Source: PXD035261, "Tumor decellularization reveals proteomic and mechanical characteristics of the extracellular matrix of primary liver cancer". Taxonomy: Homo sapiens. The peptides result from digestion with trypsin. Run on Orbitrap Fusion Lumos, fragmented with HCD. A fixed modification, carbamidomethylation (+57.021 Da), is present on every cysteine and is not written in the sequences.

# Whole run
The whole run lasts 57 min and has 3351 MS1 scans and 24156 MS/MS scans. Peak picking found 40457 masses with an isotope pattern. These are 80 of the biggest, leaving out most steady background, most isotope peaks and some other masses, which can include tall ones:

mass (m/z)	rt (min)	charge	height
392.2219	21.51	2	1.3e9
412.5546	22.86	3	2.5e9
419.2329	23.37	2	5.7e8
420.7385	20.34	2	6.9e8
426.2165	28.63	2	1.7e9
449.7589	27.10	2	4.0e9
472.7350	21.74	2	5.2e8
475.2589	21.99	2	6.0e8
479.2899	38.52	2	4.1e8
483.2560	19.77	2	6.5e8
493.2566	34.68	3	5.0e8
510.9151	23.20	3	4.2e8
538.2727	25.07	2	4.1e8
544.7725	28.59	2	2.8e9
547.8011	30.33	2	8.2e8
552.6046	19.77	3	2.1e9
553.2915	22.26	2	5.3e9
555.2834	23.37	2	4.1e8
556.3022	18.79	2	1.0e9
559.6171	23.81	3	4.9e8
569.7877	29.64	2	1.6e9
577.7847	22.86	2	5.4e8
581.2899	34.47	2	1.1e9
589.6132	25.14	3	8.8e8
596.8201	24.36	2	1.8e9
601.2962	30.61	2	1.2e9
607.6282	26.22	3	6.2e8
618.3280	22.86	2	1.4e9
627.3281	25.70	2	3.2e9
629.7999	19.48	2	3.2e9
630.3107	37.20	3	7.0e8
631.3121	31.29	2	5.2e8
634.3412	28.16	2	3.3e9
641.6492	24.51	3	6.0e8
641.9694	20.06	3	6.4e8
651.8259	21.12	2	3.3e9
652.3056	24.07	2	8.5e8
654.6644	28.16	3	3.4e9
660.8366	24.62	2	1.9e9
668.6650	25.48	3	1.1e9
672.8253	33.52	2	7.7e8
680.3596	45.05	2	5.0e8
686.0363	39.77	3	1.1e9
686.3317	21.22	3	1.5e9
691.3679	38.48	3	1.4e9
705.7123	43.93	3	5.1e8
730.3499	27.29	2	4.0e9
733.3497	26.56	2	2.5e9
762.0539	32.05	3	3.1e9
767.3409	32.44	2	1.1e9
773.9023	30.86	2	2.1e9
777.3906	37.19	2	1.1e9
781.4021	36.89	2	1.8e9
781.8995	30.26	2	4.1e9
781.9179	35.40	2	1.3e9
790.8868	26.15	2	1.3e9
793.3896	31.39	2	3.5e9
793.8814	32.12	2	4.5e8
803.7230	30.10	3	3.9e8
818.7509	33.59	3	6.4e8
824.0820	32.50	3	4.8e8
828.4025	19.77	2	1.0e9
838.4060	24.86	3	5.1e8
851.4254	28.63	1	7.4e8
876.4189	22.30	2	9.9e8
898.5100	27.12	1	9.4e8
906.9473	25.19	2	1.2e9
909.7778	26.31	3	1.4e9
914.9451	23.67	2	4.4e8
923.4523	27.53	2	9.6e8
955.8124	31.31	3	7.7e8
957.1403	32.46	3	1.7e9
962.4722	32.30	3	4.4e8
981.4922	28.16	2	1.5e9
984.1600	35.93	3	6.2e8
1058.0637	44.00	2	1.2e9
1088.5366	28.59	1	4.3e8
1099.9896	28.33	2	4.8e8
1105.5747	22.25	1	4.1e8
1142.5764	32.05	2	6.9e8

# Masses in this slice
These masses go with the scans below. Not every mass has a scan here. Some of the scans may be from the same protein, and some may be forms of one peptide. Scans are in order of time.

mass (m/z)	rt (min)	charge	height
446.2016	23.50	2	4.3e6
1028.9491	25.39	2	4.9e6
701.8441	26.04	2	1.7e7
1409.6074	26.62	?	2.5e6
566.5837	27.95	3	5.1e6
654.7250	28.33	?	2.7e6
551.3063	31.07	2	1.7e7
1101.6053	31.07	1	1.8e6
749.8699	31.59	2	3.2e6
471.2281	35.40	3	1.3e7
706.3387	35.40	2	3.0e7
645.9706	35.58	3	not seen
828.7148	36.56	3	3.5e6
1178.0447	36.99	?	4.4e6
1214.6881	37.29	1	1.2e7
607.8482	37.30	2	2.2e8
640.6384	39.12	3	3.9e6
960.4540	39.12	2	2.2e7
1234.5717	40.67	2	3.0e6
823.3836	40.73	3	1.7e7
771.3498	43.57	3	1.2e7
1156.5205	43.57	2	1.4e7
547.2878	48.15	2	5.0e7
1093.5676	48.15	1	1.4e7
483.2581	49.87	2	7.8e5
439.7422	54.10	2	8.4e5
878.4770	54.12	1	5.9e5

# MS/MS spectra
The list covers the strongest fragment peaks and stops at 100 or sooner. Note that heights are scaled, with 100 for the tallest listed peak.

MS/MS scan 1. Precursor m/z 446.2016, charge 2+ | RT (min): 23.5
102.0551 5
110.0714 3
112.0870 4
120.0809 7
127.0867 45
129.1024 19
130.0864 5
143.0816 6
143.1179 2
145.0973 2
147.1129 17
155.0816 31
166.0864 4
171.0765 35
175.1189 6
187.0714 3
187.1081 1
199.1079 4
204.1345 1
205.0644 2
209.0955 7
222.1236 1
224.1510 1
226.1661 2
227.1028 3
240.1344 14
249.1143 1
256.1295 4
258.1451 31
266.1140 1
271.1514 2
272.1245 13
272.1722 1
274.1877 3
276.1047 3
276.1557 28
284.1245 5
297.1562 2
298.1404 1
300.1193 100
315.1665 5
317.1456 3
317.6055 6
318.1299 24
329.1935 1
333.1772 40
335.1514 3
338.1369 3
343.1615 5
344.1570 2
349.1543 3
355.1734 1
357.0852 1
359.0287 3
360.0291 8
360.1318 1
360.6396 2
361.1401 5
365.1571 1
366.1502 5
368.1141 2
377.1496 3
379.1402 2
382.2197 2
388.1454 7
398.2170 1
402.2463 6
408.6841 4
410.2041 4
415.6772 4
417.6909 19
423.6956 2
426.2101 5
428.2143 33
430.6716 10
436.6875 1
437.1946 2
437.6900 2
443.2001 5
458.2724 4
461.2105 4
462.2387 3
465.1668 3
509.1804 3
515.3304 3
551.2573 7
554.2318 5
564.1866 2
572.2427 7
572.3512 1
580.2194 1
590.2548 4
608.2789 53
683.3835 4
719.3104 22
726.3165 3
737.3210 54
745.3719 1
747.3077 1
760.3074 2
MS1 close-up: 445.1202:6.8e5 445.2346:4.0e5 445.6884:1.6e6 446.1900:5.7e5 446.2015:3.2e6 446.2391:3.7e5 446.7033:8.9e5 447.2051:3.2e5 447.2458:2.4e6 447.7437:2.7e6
Assigned peaks: y1 at 166.0864; y3 at 338.1369; y5 at 551.2573; y6 at 608.2789; y7 at 737.3210; y8(2+) at 417.6909; b2 at 155.0816; b3 at 284.1245; b8 at 726.3165; y7-H2O at 719.3104; y8-H2O(2+) at 408.6841; b3-H2O at 266.1140; a2 at 127.0867; a3 at 256.1295; parent-H2O(2+) at 437.1946; parent-NH3(2+) at 437.6900; internal GGR at 271.1514; immonium E at 102.0551; immonium R-NH3 at 112.0870; immonium F at 120.0809
Call: GPEGGRGDF [0.99]
From: Collagen alpha-2(VI) chain (COL6A2, P12110)

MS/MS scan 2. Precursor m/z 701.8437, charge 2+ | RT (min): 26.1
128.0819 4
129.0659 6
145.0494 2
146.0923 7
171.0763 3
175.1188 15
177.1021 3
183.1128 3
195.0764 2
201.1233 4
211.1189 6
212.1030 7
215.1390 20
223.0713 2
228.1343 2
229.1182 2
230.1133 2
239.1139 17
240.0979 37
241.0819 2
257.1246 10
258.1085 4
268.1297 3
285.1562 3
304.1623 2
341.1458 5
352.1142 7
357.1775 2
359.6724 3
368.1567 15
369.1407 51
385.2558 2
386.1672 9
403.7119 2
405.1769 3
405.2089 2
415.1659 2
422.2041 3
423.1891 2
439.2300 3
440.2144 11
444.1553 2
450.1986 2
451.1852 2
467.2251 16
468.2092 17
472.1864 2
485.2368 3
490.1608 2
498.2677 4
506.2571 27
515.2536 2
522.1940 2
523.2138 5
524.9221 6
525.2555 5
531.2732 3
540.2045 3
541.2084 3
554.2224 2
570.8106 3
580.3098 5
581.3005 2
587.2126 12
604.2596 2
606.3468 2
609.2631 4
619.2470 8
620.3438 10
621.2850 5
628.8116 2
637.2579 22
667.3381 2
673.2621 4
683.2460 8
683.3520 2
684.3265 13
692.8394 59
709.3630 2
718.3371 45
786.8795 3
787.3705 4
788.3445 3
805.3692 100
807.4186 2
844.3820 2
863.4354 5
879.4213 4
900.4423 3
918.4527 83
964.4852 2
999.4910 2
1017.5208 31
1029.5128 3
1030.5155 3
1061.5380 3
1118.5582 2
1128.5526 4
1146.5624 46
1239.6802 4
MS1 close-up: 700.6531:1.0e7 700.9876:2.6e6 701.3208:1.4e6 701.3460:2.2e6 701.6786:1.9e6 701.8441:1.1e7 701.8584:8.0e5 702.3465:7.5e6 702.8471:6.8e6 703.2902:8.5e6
Assigned peaks: y1 at 175.1188; y2 at 304.1623; y3 at 405.2089; y4 at 506.2571; y5 at 621.2850; y6 at 718.3371; y6(2+) at 359.6724; y7 at 805.3692; y8 at 918.4527; y9 at 1017.5208; y10 at 1146.5624; b2 at 257.1246; b3 at 386.1672; b4 at 485.2368; y5-NH3 at 604.2596; y7-NH3 at 788.3445; y8-H2O at 900.4423; y10-H2O at 1128.5526; y11-H2O(2+) at 628.8116; b2-H2O at 239.1139; b2-NH3 at 240.0979; b3-H2O at 368.1567; b3-NH3 at 369.1407; b4-H2O at 467.2251; b4-NH3 at 468.2092; b5-H2O at 580.3098; b6-H2O at 667.3381; b8-H2O at 879.4213; parent-H2O(2+) at 692.8394; internal IS-H2O at 183.1128; internal IS at 201.1233; internal EV at 229.1182; internal QE-CO at 230.1133; internal QE at 258.1085; internal QEV at 357.1775
Call: QQEVISPDTTER [0.99]
From: Collagen alpha-2(VI) chain (COL6A2, P12110)

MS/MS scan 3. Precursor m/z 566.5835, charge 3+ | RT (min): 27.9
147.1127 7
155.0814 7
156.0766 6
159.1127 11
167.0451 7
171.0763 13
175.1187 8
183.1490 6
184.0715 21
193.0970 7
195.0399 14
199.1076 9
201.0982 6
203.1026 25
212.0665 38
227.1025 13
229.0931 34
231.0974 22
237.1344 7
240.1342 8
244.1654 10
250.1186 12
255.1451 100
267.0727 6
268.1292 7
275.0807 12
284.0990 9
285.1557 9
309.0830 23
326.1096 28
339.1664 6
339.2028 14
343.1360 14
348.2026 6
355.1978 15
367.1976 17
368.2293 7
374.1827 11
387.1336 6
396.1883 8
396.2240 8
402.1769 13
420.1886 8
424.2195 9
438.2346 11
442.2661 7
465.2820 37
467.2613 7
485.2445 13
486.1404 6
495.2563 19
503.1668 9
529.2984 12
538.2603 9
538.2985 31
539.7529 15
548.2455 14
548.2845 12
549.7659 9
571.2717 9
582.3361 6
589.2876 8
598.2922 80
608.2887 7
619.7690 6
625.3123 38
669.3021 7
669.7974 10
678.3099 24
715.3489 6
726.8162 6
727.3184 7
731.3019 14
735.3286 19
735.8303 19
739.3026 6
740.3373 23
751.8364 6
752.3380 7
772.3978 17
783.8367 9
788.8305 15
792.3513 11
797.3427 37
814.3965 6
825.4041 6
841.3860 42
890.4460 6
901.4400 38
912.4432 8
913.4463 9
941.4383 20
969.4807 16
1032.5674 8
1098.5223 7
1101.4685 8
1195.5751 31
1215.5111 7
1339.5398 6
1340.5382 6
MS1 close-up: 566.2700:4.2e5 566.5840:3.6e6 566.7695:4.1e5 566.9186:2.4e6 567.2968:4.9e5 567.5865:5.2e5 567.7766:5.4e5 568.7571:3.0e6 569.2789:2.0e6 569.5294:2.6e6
Assigned peaks: y2 at 255.1451; y3 at 368.2293; y4 at 465.2820; y5 at 625.3123; y6 at 740.3373; y7 at 841.3860; y8 at 969.4807; y8(2+) at 485.2445; y9 at 1098.5223; y9(2+) at 549.7659; y10 at 1195.5751; y10(2+) at 598.2922; y11(2+) at 678.3099; y12(2+) at 735.3286; y13(2+) at 792.3513; b2 at 229.0931; b3 at 343.1360; b4 at 503.1668; y2-H2O at 237.1344; y10-H2O(2+) at 589.2876; y11-H2O(2+) at 669.3021; y11-NH3(2+) at 669.7974; y12-NH3(2+) at 726.8162; y13-NH3(2+) at 783.8367; b2-NH3 at 212.0665; b3-NH3 at 326.1096; b4-NH3 at 486.1404; a2 at 201.0982; internal PE-CO at 199.1076; internal PE at 227.1025; internal NC at 275.0807; internal PIH at 348.2026; internal PEK at 355.1978; internal CPE at 387.1336; internal PEKTD at 571.2717; internal PEKTDC at 731.3019; y12-NH3(2+) M+1 at 727.3184; y12(2+) M+1 at 735.8303
Call: NNNCPEKTDCPIHV [0.99]
From: Collagen alpha-2(VI) chain (COL6A2, P12110)

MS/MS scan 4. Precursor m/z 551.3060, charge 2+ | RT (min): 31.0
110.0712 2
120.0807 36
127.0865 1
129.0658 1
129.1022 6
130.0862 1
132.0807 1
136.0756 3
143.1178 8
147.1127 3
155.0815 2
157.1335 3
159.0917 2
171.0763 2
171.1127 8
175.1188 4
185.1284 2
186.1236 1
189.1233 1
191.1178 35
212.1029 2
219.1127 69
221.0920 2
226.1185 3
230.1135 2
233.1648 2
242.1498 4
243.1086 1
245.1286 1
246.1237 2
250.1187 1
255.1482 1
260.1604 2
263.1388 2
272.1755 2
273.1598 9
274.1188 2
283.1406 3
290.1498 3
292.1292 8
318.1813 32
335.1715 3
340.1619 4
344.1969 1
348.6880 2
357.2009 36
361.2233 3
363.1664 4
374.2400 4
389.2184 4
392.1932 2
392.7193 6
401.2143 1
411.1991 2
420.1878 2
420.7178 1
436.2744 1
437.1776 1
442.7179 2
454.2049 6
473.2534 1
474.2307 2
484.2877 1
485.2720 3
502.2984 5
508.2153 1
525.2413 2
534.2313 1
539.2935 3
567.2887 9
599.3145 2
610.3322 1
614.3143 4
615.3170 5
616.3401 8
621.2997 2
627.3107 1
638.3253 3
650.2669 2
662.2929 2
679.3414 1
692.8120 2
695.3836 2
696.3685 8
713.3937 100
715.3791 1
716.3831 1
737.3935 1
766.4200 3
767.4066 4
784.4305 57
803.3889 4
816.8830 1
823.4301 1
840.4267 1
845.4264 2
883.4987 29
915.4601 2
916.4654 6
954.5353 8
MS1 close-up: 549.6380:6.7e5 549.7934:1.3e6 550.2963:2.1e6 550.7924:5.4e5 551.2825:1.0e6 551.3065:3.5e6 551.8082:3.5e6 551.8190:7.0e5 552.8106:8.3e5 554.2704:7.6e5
Assigned peaks: y1 at 147.1127; y3 at 374.2400; y4 at 502.2984; y5 at 616.3401; y6 at 713.3937; y6(2+) at 357.2009; y7 at 784.4305; y7(2+) at 392.7193; y8 at 883.4987; y9 at 954.5353; b2 at 219.1127; b3 at 318.1813; b4 at 389.2184; y1-H2O at 129.1022; y1-NH3 at 130.0862; y4-H2O at 484.2877; y4-NH3 at 485.2720; y5-NH3 at 599.3145; y6-NH3 at 696.3685; y6-NH3(2+) at 348.6880; y7-NH3 at 767.4066; a2 at 191.1178; a4 at 361.2233; internal AV-CO at 143.1178; internal AV at 171.1127; internal PN at 212.1029; internal AVA at 242.1498; internal NQ at 243.1086; internal APN at 283.1406; internal PNQ at 340.1619; internal APNQ at 411.1991; internal PNQN at 454.2049; internal PNQNL at 567.2887; immonium F at 120.0807
Call: FAVAPNQNLK [0.99]
From: Collagen alpha-2(VI) chain (COL6A2, P12110)

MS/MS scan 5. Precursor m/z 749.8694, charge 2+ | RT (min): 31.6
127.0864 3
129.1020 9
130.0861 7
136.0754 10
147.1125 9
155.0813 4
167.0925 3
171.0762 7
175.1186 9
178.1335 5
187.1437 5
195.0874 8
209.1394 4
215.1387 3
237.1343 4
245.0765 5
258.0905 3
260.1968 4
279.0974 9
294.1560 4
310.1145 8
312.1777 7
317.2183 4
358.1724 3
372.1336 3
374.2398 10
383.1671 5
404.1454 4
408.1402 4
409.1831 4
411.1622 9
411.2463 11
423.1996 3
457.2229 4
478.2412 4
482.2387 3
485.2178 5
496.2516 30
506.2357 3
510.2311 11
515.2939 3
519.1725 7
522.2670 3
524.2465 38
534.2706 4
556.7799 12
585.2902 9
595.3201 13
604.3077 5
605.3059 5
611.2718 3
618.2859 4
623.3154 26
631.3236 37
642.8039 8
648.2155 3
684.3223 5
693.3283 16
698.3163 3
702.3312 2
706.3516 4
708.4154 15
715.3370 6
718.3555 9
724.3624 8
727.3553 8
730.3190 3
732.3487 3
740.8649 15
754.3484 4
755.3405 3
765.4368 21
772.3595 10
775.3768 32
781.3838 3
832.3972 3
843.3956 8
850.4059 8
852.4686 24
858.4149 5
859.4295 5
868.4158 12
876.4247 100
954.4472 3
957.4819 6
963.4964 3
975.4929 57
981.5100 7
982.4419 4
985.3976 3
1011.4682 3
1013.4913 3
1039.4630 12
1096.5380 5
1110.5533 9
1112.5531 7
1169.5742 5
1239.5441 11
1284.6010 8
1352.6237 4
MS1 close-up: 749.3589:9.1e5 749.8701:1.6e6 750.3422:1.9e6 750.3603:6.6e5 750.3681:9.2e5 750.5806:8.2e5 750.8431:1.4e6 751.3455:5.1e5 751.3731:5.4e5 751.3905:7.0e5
Assigned peaks: y1 at 147.1125; y2 at 260.1968; y3 at 317.2183; y4 at 374.2398; y5 at 534.2706; y6 at 631.3236; y7 at 718.3555; y8 at 775.3768; y9 at 876.4247; y10 at 975.4929; y11 at 1112.5531; y11(2+) at 556.7799; y12 at 1169.5742; y12(2+) at 585.2902; y13 at 1284.6010; y13(2+) at 642.8039; y14(2+) at 693.3283; b2 at 215.1387; b5 at 524.2465; b6 at 623.3154; b7 at 724.3624; b8 at 781.3838; b9 at 868.4158; b13 at 1239.5441; b14 at 1352.6237; y1-H2O at 129.1020; y1-NH3 at 130.0861; y9-H2O at 858.4149; y10-H2O at 957.4819; y14-H2O(2+) at 684.3223; b5-H2O at 506.2357; b6-H2O at 605.3059; b7-H2O at 706.3516; b9-H2O at 850.4059; b13-H2O(2+) at 611.2718; a2 at 187.1437; a5 at 496.2516; a6 at 595.3201; parent-H2O(2+) at 740.8649; internal GH-CO at 167.0925; internal GH at 195.0874; internal HV-CO at 209.1394; internal HV at 237.1343; internal PC at 258.0905; internal GHV at 294.1560; internal DGH at 310.1145; internal PCGG at 372.1336; internal DGHV at 409.1831; internal TDGH at 411.1622; internal PCGGI at 485.2178
Call: ITDGHVTGSPCGGIK [0.99]
From: Collagen alpha-2(VI) chain (COL6A2, P12110)

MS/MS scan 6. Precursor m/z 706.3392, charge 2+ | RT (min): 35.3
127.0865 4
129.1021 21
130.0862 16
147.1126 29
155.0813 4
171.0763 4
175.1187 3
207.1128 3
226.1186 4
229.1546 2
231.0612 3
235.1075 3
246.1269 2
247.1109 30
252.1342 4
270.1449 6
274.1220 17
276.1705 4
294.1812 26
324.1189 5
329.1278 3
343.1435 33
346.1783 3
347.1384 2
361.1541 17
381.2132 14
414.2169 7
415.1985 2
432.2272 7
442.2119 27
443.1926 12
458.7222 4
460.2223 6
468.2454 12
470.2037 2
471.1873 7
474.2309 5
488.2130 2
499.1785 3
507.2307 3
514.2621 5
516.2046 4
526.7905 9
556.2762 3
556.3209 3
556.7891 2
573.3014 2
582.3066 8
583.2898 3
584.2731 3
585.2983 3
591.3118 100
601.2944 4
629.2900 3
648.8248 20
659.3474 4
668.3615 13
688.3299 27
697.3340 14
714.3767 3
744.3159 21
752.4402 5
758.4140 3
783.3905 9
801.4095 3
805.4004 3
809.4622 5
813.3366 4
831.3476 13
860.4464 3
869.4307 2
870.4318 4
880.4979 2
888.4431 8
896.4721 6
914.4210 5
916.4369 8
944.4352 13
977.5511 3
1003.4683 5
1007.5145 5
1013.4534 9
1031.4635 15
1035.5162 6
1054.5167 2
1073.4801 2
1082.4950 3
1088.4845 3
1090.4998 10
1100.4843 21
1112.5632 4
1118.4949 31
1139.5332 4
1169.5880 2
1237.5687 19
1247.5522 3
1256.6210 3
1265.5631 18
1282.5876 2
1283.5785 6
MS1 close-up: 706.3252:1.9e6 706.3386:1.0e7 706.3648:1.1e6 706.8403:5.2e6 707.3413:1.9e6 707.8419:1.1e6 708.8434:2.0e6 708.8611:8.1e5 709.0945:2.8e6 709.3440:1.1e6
Assigned peaks: y1 at 147.1126; y2 at 294.1812; y3 at 381.2132; y4 at 468.2454; y6 at 668.3615; y7 at 783.3905; y8 at 896.4721; y9(2+) at 526.7905; y10(2+) at 591.3118; y11(2+) at 648.8248; b2 at 231.0612; b4 at 516.2046; b5 at 629.2900; b6 at 744.3159; b7 at 831.3476; b8 at 944.4352; b9 at 1031.4635; b10 at 1118.4949; b11 at 1265.5631; y1-H2O at 129.1021; y1-NH3 at 130.0862; y2-H2O at 276.1705; y10-H2O(2+) at 582.3066; b4-NH3 at 499.1785; b7-H2O at 813.3366; b9-H2O at 1013.4534; b9-H2O(2+) at 507.2307; b10-H2O at 1100.4843; b11-H2O at 1247.5522; a4 at 488.2130; a5 at 601.2944; a8 at 916.4369; a9 at 1003.4683; a10 at 1090.4998; a11 at 1237.5687; parent-H2O(2+) at 697.3340; internal SF-CO at 207.1128; internal SF at 235.1075; internal DERI at 514.2621
Call: DDERIDSLSSFK [0.99]
From: Collagen alpha-2(VI) chain (COL6A2, P12110)

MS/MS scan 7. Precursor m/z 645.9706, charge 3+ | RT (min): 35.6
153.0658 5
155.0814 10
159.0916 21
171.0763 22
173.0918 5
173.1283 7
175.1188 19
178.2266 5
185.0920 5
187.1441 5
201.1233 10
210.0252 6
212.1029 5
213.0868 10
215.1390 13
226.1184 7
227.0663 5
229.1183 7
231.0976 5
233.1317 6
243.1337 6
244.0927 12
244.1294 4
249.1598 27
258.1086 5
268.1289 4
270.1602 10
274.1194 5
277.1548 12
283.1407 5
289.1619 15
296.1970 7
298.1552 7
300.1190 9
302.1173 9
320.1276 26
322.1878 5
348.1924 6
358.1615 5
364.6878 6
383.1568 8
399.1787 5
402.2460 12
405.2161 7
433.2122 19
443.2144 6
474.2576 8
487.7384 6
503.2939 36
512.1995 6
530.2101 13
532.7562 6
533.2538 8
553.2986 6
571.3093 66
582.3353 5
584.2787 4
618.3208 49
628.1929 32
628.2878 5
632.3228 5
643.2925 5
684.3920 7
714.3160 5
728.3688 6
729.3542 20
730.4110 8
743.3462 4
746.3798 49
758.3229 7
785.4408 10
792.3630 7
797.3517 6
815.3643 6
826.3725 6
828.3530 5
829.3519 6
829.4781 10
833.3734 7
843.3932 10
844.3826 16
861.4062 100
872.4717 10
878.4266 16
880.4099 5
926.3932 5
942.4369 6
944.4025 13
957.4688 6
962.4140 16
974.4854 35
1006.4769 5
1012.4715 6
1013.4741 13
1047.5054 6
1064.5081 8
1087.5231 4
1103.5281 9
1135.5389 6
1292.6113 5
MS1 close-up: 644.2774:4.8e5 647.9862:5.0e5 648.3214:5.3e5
Assigned peaks: y1 at 175.1188; y2 at 289.1619; y3 at 402.2460; y4 at 503.2939; y5 at 618.3208; y6 at 746.3798; y7 at 861.4062; y8 at 974.4854; y9 at 1103.5281; b2 at 173.0918; b3 at 320.1276; b4 at 433.2122; b8 at 833.3734; b9 at 962.4140; y6-H2O at 728.3688; y6-NH3 at 729.3542; y6-H2O(2+) at 364.6878; y7-H2O at 843.3932; y7-NH3 at 844.3826; y8-NH3 at 957.4688; y13-H2O(2+) at 743.3462; b2-H2O at 155.0814; b3-H2O at 302.1173; b7-H2O at 714.3160; b8-H2O at 815.3643; b9-H2O at 944.4025; a4 at 405.2161; internal PD-CO at 185.0920; internal TI-CO at 187.1441; internal ID-CO at 201.1233; internal PD at 213.0868; internal TI at 215.1390; internal ID at 229.1183; internal TE at 231.0976; internal EI at 243.1337; internal DQ at 244.0927; internal PDS at 300.1190; internal EID at 358.1615; internal PDSTE at 530.2101; internal PDSTEI at 643.2925
Call: ATM(ox)LPDSTEIDQDTINR [0.99]
From: Collagen alpha-2(VI) chain (COL6A2, P12110)

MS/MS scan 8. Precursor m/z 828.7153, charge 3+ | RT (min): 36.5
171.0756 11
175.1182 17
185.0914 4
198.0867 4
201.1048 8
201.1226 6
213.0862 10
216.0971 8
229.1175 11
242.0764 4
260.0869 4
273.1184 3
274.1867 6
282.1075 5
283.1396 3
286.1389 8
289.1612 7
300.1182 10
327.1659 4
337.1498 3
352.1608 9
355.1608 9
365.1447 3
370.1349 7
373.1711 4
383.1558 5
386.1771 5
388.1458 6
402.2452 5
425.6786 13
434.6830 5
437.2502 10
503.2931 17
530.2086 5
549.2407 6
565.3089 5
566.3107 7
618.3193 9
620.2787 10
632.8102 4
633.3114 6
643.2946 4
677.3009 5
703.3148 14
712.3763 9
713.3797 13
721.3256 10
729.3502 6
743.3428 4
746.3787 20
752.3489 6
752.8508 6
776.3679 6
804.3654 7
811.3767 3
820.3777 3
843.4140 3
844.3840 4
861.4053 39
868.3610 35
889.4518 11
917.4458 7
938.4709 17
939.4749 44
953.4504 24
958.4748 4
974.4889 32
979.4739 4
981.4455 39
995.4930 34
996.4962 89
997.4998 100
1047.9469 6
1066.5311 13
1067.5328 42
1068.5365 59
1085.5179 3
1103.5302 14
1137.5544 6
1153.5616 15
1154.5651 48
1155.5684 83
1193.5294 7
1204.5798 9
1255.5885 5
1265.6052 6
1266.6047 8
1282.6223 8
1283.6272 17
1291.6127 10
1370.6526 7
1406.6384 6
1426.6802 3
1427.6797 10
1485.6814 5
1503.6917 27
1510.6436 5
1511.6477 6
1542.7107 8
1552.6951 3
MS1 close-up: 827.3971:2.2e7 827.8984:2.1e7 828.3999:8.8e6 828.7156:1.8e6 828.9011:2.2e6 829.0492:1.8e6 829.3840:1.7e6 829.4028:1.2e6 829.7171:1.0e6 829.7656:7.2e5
Compared with scan 7, this peptide measures about 548.23 Da heavier. Recurring here: that scan's y2, y3, y4, y5, y6, y7, y8 and y9. Moved by the same mass: that scan's b2 to 721.3256 (b6 here), b3 to 868.3610 (b7 here), b4 to 981.4455 (b8 here), b9 to 1510.6436 (b13 here).
Assigned peaks: y1 at 175.1182; y2 at 289.1612; y3 at 402.2452; y4 at 503.2931; y5 at 618.3193; y6 at 746.3787; y7 at 861.4053; y8 at 974.4889; y9 at 1103.5302; y10 at 1204.5798; y11 at 1291.6127; y12 at 1406.6384; y13 at 1503.6917; y13(2+) at 752.3489; b3 at 386.1771; b4 at 549.2407; b5 at 620.2787; b6 at 721.3256; b7 at 868.3610; b7(2+) at 434.6830; b8 at 981.4455; b10 at 1193.5294; b13 at 1510.6436; y6-NH3 at 729.3502; y7-NH3 at 844.3840; y9-H2O at 1085.5179; y13-H2O at 1485.6814; y13-H2O(2+) at 743.3428; b6-H2O at 703.3148; b6-H2O(2+) at 352.1608; b7-CH4SO at 804.3654; b7-H2O(2+) at 425.6786; b8-CH4SO at 917.4458; a8 at 953.4504; internal PDS-H2O at 282.1075; internal PDS at 300.1182; internal PDSTE at 530.2086; internal PDSTEI at 643.2946; y13(2+) M+1 at 752.8508; b13 M+1 at 1511.6477
Call: RNDYATM(ox)LPDSTEIDQDTINR [0.99]
From: Collagen alpha-2(VI) chain (COL6A2, P12110)

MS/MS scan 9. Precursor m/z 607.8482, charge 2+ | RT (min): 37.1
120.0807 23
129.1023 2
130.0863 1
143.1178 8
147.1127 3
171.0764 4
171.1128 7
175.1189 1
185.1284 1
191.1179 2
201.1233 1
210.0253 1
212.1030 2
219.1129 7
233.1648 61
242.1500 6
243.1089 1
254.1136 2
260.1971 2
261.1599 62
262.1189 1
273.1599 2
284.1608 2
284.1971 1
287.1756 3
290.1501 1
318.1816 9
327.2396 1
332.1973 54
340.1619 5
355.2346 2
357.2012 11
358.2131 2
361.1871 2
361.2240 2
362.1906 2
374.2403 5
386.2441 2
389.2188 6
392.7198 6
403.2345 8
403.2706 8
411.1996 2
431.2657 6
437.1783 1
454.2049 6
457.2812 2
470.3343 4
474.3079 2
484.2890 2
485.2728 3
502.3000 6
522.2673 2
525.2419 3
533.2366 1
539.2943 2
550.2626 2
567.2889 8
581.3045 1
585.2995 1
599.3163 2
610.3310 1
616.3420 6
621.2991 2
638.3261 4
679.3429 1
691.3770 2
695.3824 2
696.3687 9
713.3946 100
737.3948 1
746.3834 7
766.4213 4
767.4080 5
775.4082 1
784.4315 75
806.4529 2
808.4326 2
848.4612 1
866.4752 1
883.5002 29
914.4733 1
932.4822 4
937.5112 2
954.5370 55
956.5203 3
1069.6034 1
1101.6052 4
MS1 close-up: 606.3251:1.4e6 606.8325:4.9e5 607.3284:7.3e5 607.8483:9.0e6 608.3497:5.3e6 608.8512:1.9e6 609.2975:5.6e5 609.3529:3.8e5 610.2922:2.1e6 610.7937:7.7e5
Relative to scan 4, this peptide measures about 113.08 Da heavier. Recurring here: scan 4's y1, y3, y5, y6(2+), y7, y7(2+), y8 and y9. Shifted by that mass: scan 4's b2 to 332.1973 (b3 here), b3 to 431.2657 (b4 here), b4 to 502.3000 (b5 here).
Assigned peaks: y1 at 147.1127; y2 at 260.1971; y3 at 374.2403; y5 at 616.3420; y6(2+) at 357.2012; y7 at 784.4315; y7(2+) at 392.7198; y8 at 883.5002; y9 at 954.5370; y10 at 1101.6052; b2 at 261.1599; b3 at 332.1973; b4 at 431.2657; b5 at 502.3000; b7 at 713.3946; y1-H2O at 129.1023; y1-NH3 at 130.0863; y4-NH3 at 485.2728; y5-NH3 at 599.3163; y7-NH3 at 767.4080; y8-NH3 at 866.4752; y9-NH3 at 937.5112; b5-H2O at 484.2890; b7-H2O at 695.3824; b7-NH3 at 696.3687; a2 at 233.1648; a4 at 403.2706; a5 at 474.3079; internal AV-CO at 143.1178; internal AV at 171.1128; internal FA-CO at 191.1179; internal PN at 212.1030; internal FA at 219.1129; internal AVA at 242.1500; internal NQ at 243.1089; internal FAV at 318.1816; internal PNQ at 340.1619; internal FAVA at 389.2188; internal APNQ at 411.1996; internal PNQN at 454.2049; internal PNQNL at 567.2889; immonium F at 120.0807
Call: LFAVAPNQNLK [0.99]
From: Collagen alpha-2(VI) chain (COL6A2, P12110)

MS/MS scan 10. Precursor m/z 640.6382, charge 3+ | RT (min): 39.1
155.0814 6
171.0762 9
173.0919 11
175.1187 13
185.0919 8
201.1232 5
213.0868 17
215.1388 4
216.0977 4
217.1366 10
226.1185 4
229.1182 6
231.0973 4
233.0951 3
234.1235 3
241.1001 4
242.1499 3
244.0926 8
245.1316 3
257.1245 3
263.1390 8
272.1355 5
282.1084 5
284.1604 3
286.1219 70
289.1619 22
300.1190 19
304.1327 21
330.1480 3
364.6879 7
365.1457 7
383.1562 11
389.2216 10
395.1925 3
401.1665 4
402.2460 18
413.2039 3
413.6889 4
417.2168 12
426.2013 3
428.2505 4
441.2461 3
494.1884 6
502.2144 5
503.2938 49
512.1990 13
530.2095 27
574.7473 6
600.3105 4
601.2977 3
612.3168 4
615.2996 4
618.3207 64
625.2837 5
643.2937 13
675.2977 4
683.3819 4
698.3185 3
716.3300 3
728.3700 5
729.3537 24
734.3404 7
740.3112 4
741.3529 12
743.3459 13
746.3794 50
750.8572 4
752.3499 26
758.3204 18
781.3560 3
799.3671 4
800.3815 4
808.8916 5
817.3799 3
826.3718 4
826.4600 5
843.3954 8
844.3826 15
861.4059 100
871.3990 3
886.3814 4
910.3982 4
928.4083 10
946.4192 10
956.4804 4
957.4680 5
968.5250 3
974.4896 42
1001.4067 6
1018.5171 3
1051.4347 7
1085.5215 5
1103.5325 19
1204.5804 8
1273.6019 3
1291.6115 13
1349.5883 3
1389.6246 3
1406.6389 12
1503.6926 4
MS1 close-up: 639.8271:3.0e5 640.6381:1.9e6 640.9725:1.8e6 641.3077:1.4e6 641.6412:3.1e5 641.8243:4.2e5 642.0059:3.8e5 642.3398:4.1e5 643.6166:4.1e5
Against scan 7, this peptide measures about 16.00 Da lighter. Recurring here: scan 7's y2, y3, y4, y5, y6, y7, y8 and y9. Shifted by that mass: that scan's b3 to 304.1327, b4 to 417.2168, b8 to 817.3799, b9 to 946.4192.
Assigned peaks: y1 at 175.1187; y2 at 289.1619; y3 at 402.2460; y4 at 503.2938; y5 at 618.3207; y6 at 746.3794; y7 at 861.4059; y8 at 974.4896; y9 at 1103.5325; y10 at 1204.5804; y11 at 1291.6115; y12 at 1406.6389; y13 at 1503.6926; y13(2+) at 752.3499; y14(2+) at 808.8916; b2 at 173.0919; b3 at 304.1327; b4 at 417.2168; b7 at 716.3300; b8 at 817.3799; b9 at 946.4192; y2-NH3 at 272.1355; y5-H2O at 600.3105; y5-NH3 at 601.2977; y6-H2O at 728.3700; y6-NH3 at 729.3537; y6-H2O(2+) at 364.6879; y7-H2O at 843.3954; y7-NH3 at 844.3826; y8-H2O at 956.4804; y8-NH3 at 957.4680; y9-H2O at 1085.5215; y11-H2O at 1273.6019; y12-NH3 at 1389.6246; y13-H2O(2+) at 743.3459; y14-NH3(2+) at 800.3815; b2-H2O at 155.0814; b3-H2O at 286.1219; b7-H2O at 698.3185; b8-H2O at 799.3671; b9-H2O at 928.4083; a4 at 389.2216; internal PD-CO at 185.0919; internal ID-CO at 201.1232; internal PD at 213.0868; internal TI at 215.1388; internal DQ-CO at 216.0977; internal ML-CO at 217.1366; internal ID at 229.1182; internal TE at 231.0973; internal TM at 233.0951; internal DQ at 244.0926; internal ML at 245.1316; internal PDS-H2O at 282.1084; internal PDS at 300.1190; internal PDST at 401.1665; internal LPDS at 413.2039; internal PDSTE at 530.2095; internal PDSTEI at 643.2937
Call: ATMLPDSTEIDQDTINR [0.99]
From: Collagen alpha-2(VI) chain (COL6A2, P12110)

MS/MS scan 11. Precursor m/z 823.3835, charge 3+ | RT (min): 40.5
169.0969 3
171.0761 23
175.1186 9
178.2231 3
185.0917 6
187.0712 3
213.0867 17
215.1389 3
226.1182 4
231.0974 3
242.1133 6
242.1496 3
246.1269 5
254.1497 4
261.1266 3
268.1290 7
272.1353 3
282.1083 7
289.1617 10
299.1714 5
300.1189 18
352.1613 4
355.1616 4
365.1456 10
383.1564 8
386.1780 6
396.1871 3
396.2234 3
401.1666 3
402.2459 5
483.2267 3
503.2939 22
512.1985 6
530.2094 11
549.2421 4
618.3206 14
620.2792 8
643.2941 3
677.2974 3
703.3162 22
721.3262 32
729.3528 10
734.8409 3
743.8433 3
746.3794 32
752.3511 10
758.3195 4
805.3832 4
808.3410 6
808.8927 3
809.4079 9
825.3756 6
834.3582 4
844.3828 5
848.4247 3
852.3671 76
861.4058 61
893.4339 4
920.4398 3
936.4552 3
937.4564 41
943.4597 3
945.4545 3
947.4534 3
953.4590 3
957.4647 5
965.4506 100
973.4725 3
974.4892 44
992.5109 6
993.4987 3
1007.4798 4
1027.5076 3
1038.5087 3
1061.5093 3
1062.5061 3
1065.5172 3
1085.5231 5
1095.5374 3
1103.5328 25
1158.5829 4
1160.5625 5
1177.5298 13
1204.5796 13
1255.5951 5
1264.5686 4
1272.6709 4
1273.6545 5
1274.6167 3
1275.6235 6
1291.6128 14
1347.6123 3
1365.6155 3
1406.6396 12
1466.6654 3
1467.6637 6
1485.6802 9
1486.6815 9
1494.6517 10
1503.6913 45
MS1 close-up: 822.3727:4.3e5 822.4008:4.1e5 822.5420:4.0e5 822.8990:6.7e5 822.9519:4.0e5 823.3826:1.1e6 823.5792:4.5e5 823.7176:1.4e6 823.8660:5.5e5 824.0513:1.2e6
Relative to scan 8, this peptide measures about 16.00 Da lighter. Shared peaks include that scan's y7, y8, y9, y10, y11, y12, y13 and y13(2+). Moved by the same mass: scan 8's b7 to 852.3671, b8 to 965.4506, b10 to 1177.5298, b13 to 1494.6517.
Assigned peaks: y1 at 175.1186; y2 at 289.1617; y3 at 402.2459; y4 at 503.2939; y5 at 618.3206; y6 at 746.3794; y7 at 861.4058; y8 at 974.4892; y9 at 1103.5328; y10 at 1204.5796; y11 at 1291.6128; y12 at 1406.6396; y13 at 1503.6913; y13(2+) at 752.3511; y14(2+) at 808.8927; b3 at 386.1780; b4 at 549.2421; b5 at 620.2792; b6 at 721.3262; b7 at 852.3671; b8 at 965.4506; b8(2+) at 483.2267; b9 at 1062.5061; b10 at 1177.5298; b11 at 1264.5686; b12 at 1365.6155; b13 at 1494.6517; y2-NH3 at 272.1353; y6-NH3 at 729.3528; y7-NH3 at 844.3828; y8-NH3 at 957.4647; y9-H2O at 1085.5231; y13-H2O at 1485.6802; y13-NH3(2+) at 743.8433; b6-H2O at 703.3162; b6-H2O(2+) at 352.1613; b7-H2O at 834.3582; a8 at 937.4564; a13 at 1466.6654; internal PD-CO at 185.0917; internal PD at 213.0867; internal TI at 215.1389; internal TE at 231.0974; internal PDS-H2O at 282.1083; internal PDS at 300.1189; internal PDST at 401.1666; internal PDSTE at 530.2094; internal PDSTEI at 643.2941; y13-H2O M+1 at 1486.6815
Call: RNDYATMLPDSTEIDQDTINR [0.99]
From: Collagen alpha-2(VI) chain (COL6A2, P12110)

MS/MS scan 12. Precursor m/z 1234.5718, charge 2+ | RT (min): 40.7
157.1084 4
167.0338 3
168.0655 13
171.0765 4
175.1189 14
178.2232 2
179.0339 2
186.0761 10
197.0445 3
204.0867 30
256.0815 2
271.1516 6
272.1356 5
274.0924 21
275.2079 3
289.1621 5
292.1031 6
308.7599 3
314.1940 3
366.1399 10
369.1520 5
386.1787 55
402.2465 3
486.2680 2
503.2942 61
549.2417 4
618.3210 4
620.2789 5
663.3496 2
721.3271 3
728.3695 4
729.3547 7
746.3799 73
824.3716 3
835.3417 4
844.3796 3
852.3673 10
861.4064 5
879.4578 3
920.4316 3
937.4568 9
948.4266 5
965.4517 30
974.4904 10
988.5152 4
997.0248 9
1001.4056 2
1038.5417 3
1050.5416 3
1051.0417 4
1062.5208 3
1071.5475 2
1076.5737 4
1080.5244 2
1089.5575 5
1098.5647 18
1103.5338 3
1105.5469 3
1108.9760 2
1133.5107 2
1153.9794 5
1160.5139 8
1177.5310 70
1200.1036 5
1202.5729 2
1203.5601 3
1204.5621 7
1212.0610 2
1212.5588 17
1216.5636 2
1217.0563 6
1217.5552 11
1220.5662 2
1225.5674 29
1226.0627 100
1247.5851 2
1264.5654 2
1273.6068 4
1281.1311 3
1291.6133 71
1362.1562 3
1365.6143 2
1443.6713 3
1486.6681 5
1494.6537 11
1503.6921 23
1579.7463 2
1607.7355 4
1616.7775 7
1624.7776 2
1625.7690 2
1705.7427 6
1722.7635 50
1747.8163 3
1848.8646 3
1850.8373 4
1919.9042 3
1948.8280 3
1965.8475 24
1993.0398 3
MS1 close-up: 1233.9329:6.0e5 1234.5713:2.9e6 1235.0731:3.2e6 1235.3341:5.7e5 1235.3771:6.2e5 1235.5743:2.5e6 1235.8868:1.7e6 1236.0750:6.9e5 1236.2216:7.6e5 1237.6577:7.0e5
Same neutral mass as scan 11, at another charge and at about the same time. Recurring here: that scan's y4, y5, y6, y7, y8, y9, y11 and y13.
Assigned peaks: y1 at 175.1189; y2 at 289.1621; y3 at 402.2465; y4 at 503.2942; y5 at 618.3210; y6 at 746.3799; y7 at 861.4064; y8 at 974.4904; y9 at 1103.5338; y11 at 1291.6133; y13 at 1503.6921; y14 at 1616.7775; y15 at 1747.8163; y16 at 1848.8646; y17 at 1919.9042; b2 at 271.1516; b3 at 386.1787; b4 at 549.2417; b5 at 620.2789; b6 at 721.3271; b7 at 852.3673; b8 at 965.4517; b10 at 1177.5310; b11 at 1264.5654; b12 at 1365.6143; b13 at 1494.6537; b14 at 1607.7355; b15 at 1722.7635; b16 at 1850.8373; b17 at 1965.8475; y1-H2O at 157.1084; y2-NH3 at 272.1356; y4-NH3 at 486.2680; y6-H2O at 728.3695; y6-NH3 at 729.3547; y7-NH3 at 844.3796; y11-H2O at 1273.6068; y13-NH3 at 1486.6681; b3-NH3 at 369.1520; b7-NH3 at 835.3417; b8-NH3 at 948.4266; b10-NH3 at 1160.5139; b15-NH3 at 1705.7427; b17-NH3 at 1948.8280; a7 at 824.3716; a8 at 937.4568; a14 at 1579.7463; parent-H2O(2+) at 1225.5674; parent-NH3(2+) at 1226.0627
Call: RNDYATMLPDSTEIDQDTINR [0.99]
From: Collagen alpha-2(VI) chain (COL6A2, P12110)

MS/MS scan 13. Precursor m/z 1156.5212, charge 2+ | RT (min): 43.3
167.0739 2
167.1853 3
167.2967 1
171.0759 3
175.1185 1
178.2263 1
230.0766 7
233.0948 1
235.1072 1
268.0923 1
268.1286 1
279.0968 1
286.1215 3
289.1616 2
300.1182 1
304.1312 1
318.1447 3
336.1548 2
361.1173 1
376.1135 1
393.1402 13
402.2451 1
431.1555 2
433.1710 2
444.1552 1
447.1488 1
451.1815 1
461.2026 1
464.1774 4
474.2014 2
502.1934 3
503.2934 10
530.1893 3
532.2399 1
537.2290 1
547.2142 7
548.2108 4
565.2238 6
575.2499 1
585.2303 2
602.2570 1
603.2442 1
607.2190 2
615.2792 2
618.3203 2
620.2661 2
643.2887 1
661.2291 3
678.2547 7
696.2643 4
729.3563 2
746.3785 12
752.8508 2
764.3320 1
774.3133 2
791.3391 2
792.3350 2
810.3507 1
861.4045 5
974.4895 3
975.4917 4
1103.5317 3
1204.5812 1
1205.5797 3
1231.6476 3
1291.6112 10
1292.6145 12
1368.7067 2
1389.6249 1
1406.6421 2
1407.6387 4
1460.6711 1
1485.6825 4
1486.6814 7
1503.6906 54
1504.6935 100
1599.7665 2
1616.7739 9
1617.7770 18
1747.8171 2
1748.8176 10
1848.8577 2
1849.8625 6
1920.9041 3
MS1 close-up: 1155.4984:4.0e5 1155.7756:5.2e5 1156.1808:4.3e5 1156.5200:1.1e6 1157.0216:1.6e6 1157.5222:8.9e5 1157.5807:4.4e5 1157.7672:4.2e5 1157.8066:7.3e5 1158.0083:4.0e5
Compared with scan 11, this peptide measures about 156.10 Da lighter. Recurring here: scan 11's y6, y7, y8, y9, y10, y11, y12 and y13. Shifted by that mass: that scan's b3 to 230.0766 (b2 here), b4 to 393.1402 (b3 here), b5 to 464.1774 (b4 here), b6 to 565.2238 (b5 here), b7 to 696.2643 (b6 here).
Assigned peaks: y1 at 175.1185; y2 at 289.1616; y3 at 402.2451; y4 at 503.2934; y5 at 618.3203; y6 at 746.3785; y7 at 861.4045; y8 at 974.4895; y9 at 1103.5317; y10 at 1204.5812; y11 at 1291.6112; y12 at 1406.6421; y13 at 1503.6906; y14 at 1616.7739; y15 at 1747.8171; y16 at 1848.8577; b2 at 230.0766; b3 at 393.1402; b4 at 464.1774; b5 at 565.2238; b6 at 696.2643; y6-NH3 at 729.3563; y13-H2O at 1485.6825; b3-NH3 at 376.1135; b4-NH3 at 447.1488; b5-H2O at 547.2142; b6-H2O at 678.2547; b7-H2O at 791.3391; a5 at 537.2290; internal TM at 233.0948; internal YA at 235.1072; internal DY at 279.0968; internal ATM-H2O at 286.1215; internal PDS at 300.1182; internal ATM at 304.1312; internal YAT-H2O at 318.1447; internal YAT at 336.1548; internal DYAT at 451.1815; internal PDSTEI at 643.2887; y11 M+1 at 1292.6145; y12 M+1 at 1407.6387
Call: NDYATMLPDSTEIDQDTINR [0.99]
From: Collagen alpha-2(VI) chain (COL6A2, P12110)

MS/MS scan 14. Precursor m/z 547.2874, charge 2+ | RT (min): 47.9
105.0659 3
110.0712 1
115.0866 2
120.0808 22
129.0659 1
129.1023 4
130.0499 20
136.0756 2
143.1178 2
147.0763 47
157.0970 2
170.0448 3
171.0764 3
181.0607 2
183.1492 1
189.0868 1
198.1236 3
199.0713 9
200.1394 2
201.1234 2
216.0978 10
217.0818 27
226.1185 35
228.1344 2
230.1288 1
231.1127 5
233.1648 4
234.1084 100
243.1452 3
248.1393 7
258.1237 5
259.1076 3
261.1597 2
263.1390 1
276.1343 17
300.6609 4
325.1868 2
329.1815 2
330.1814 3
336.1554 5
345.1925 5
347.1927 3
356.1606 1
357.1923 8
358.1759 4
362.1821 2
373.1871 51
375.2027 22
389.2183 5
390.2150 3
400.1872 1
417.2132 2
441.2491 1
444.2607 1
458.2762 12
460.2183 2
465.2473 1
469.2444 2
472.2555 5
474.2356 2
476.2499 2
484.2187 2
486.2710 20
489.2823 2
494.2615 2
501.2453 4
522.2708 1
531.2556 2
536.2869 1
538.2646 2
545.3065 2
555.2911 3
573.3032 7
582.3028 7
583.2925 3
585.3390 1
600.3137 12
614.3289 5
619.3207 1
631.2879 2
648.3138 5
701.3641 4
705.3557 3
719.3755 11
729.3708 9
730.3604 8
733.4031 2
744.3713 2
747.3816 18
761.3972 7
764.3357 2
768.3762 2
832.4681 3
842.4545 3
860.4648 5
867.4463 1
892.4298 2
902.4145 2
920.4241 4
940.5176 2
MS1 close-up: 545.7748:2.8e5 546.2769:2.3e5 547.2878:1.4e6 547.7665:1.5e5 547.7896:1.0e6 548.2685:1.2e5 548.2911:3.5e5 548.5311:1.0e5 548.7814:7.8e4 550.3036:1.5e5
Assigned peaks: y1 at 147.0763; y2 at 234.1084; y3 at 347.1927; y4 at 494.2615; y6 at 719.3755; b2 at 276.1343; b3 at 375.2027; b4 at 472.2555; b5 at 600.3137; b6 at 747.3816; b7 at 860.4648; y1-H2O at 129.0659; y1-NH3 at 130.0499; y2-H2O at 216.0978; y2-NH3 at 217.0818; y3-H2O at 329.1815; y4-H2O at 476.2499; y6-H2O at 701.3641; b2-H2O at 258.1237; b2-NH3 at 259.1076; b3-H2O at 357.1923; b3-NH3 at 358.1759; b5-H2O at 582.3028; b5-NH3 at 583.2925; b6-H2O at 729.3708; b6-NH3 at 730.3604; b7-H2O at 842.4545; a2 at 248.1393; a4 at 444.2607; a7 at 832.4681; internal PQ-CO at 198.1236; internal IS at 201.1234; internal PQ at 226.1185; internal FI-CO at 233.1648; internal FI at 261.1597; internal VPQ at 325.1868; internal PQF at 373.1871; internal QFI at 389.2183; internal PQFI at 486.2710; internal PQFIS at 573.3032; immonium F at 120.0808
Call: QFVPQFISQ [0.99]
From: Collagen alpha-2(VI) chain (COL6A2, P12110)

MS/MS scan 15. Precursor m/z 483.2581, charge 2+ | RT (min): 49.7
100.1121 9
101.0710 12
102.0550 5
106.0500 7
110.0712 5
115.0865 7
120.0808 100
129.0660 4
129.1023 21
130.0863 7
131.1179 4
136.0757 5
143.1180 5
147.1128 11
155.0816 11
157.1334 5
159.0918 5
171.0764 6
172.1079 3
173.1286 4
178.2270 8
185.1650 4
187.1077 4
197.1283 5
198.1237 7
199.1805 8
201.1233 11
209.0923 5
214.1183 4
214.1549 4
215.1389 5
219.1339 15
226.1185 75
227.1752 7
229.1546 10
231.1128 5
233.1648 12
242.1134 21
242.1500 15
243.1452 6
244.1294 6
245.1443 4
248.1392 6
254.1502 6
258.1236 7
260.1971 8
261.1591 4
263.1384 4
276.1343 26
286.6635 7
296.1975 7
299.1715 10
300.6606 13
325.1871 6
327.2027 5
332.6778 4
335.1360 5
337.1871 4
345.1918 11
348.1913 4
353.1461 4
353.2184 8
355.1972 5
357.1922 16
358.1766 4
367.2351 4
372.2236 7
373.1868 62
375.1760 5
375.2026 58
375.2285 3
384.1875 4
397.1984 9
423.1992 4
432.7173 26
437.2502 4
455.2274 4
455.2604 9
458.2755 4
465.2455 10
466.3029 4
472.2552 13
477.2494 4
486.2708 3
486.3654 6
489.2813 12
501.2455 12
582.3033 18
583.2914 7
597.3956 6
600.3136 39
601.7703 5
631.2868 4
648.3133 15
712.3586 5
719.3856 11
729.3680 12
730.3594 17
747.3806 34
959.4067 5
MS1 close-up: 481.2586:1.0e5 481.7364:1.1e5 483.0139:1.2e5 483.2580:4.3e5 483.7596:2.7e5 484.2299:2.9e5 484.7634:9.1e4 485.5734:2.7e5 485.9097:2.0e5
Compared with scan 14, the neutral mass is about 128.06 Da lighter. Recurring here: scan 14's b2, b3, b4, b5 and b6. Moved by the same mass: scan 14's y2 to 106.0500 (y1 here), y3 to 219.1339 (y2 here).
Assigned peaks: y1 at 106.0500; y2 at 219.1339; b2 at 276.1343; b3 at 375.2026; b4 at 472.2552; b5 at 600.3136; b6 at 747.3806; y2-H2O at 201.1233; y3-H2O at 348.1913; b2-H2O at 258.1236; b3-H2O at 357.1922; b3-NH3 at 358.1766; b4-NH3 at 455.2274; b5-H2O at 582.3033; b5-NH3 at 583.2914; b6-H2O at 729.3680; b6-NH3 at 730.3594; a1 at 101.0710; a2 at 248.1392; a6 at 719.3856; internal VPQ at 325.1871; internal PQF at 373.1868; internal PQFI at 486.2708; immonium F at 120.0808
Call: QFVPQFIS [0.99]
From: Collagen alpha-2(VI) chain (COL6A2, P12110)

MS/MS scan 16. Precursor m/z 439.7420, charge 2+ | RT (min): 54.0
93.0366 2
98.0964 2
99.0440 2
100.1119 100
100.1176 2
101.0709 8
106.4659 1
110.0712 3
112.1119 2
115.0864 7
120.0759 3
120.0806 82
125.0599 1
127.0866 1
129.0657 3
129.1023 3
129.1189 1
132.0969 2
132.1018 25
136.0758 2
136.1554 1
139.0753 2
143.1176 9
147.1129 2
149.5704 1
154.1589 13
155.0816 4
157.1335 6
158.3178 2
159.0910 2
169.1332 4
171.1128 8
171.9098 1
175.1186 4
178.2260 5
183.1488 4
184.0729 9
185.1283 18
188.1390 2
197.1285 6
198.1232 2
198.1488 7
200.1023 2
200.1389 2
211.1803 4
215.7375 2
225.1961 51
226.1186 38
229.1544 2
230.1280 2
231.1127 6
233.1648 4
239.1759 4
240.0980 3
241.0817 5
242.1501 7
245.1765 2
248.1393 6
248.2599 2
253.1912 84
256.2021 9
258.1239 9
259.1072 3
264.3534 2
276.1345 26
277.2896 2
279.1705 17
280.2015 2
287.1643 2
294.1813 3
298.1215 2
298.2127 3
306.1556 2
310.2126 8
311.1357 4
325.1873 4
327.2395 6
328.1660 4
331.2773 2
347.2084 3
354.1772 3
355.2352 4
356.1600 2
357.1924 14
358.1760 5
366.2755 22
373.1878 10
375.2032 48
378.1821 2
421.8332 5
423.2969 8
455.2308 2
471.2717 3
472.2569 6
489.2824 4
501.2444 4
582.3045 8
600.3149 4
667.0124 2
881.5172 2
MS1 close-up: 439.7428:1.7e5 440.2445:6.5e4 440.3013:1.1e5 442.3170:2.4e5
Against scan 15, the neutral mass is about 87.03 Da lighter. Recurring here: that scan's b2, b3, b4 and b5. Shifted by that mass: that scan's y2 to 132.1018 (y1 here).
Assigned peaks: y1 at 132.1018; y2 at 279.1705; b2 at 276.1345; b3 at 375.2032; b4 at 472.2569; b5 at 600.3149; b2-H2O at 258.1239; b2-NH3 at 259.1072; b3-H2O at 357.1924; b3-NH3 at 358.1760; b4-NH3 at 455.2308; b5-H2O at 582.3045; a1 at 101.0709; a2 at 248.1393; a3 at 347.2084; internal VPQ at 325.1873; internal PQF at 373.1878; immonium F at 120.0806
Call: QFVPQFI [0.95]
From: Collagen alpha-2(VI) chain (COL6A2, P12110)

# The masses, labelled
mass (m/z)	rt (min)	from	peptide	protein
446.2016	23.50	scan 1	GPEGGRGDF	COL6A2
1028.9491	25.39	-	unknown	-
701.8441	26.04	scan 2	QQEVISPDTTER	COL6A2
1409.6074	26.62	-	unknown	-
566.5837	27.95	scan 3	NNNCPEKTDCPIHV	COL6A2
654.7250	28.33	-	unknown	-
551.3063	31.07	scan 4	FAVAPNQNLK	COL6A2
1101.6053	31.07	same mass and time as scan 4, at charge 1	FAVAPNQNLK	COL6A2
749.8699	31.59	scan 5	ITDGHVTGSPCGGIK	COL6A2
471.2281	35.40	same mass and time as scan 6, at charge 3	DDERIDSLSSFK	COL6A2
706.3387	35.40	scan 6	DDERIDSLSSFK	COL6A2
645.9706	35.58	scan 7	ATM(ox)LPDSTEIDQDTINR	COL6A2
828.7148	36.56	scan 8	RNDYATM(ox)LPDSTEIDQDTINR	COL6A2
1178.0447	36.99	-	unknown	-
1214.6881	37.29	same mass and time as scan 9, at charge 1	LFAVAPNQNLK	COL6A2
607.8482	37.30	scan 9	LFAVAPNQNLK	COL6A2
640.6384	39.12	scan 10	ATMLPDSTEIDQDTINR	COL6A2
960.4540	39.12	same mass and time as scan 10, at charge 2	ATMLPDSTEIDQDTINR	COL6A2
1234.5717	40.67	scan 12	RNDYATMLPDSTEIDQDTINR	COL6A2
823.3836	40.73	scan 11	RNDYATMLPDSTEIDQDTINR	COL6A2
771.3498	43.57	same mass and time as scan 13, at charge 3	NDYATMLPDSTEIDQDTINR	COL6A2
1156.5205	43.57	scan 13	NDYATMLPDSTEIDQDTINR	COL6A2
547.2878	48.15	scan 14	QFVPQFISQ	COL6A2
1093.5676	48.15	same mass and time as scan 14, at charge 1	QFVPQFISQ	COL6A2
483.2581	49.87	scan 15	QFVPQFIS	COL6A2
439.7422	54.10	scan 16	QFVPQFI	COL6A2
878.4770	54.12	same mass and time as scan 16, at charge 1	QFVPQFI	COL6A2

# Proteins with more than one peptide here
- Scans 1, 2, 3, 4, 5, 6, 7, 8, 9, 10, 11, 12, 13, 14, 15 and 16: 13 peptides of Collagen alpha-2(VI) chain (COL6A2, P12110). These scans cover residues 22-47, 72-80, 160-174, 187-197, 213-233, 534-542 and 677-688 of its 1019 residues.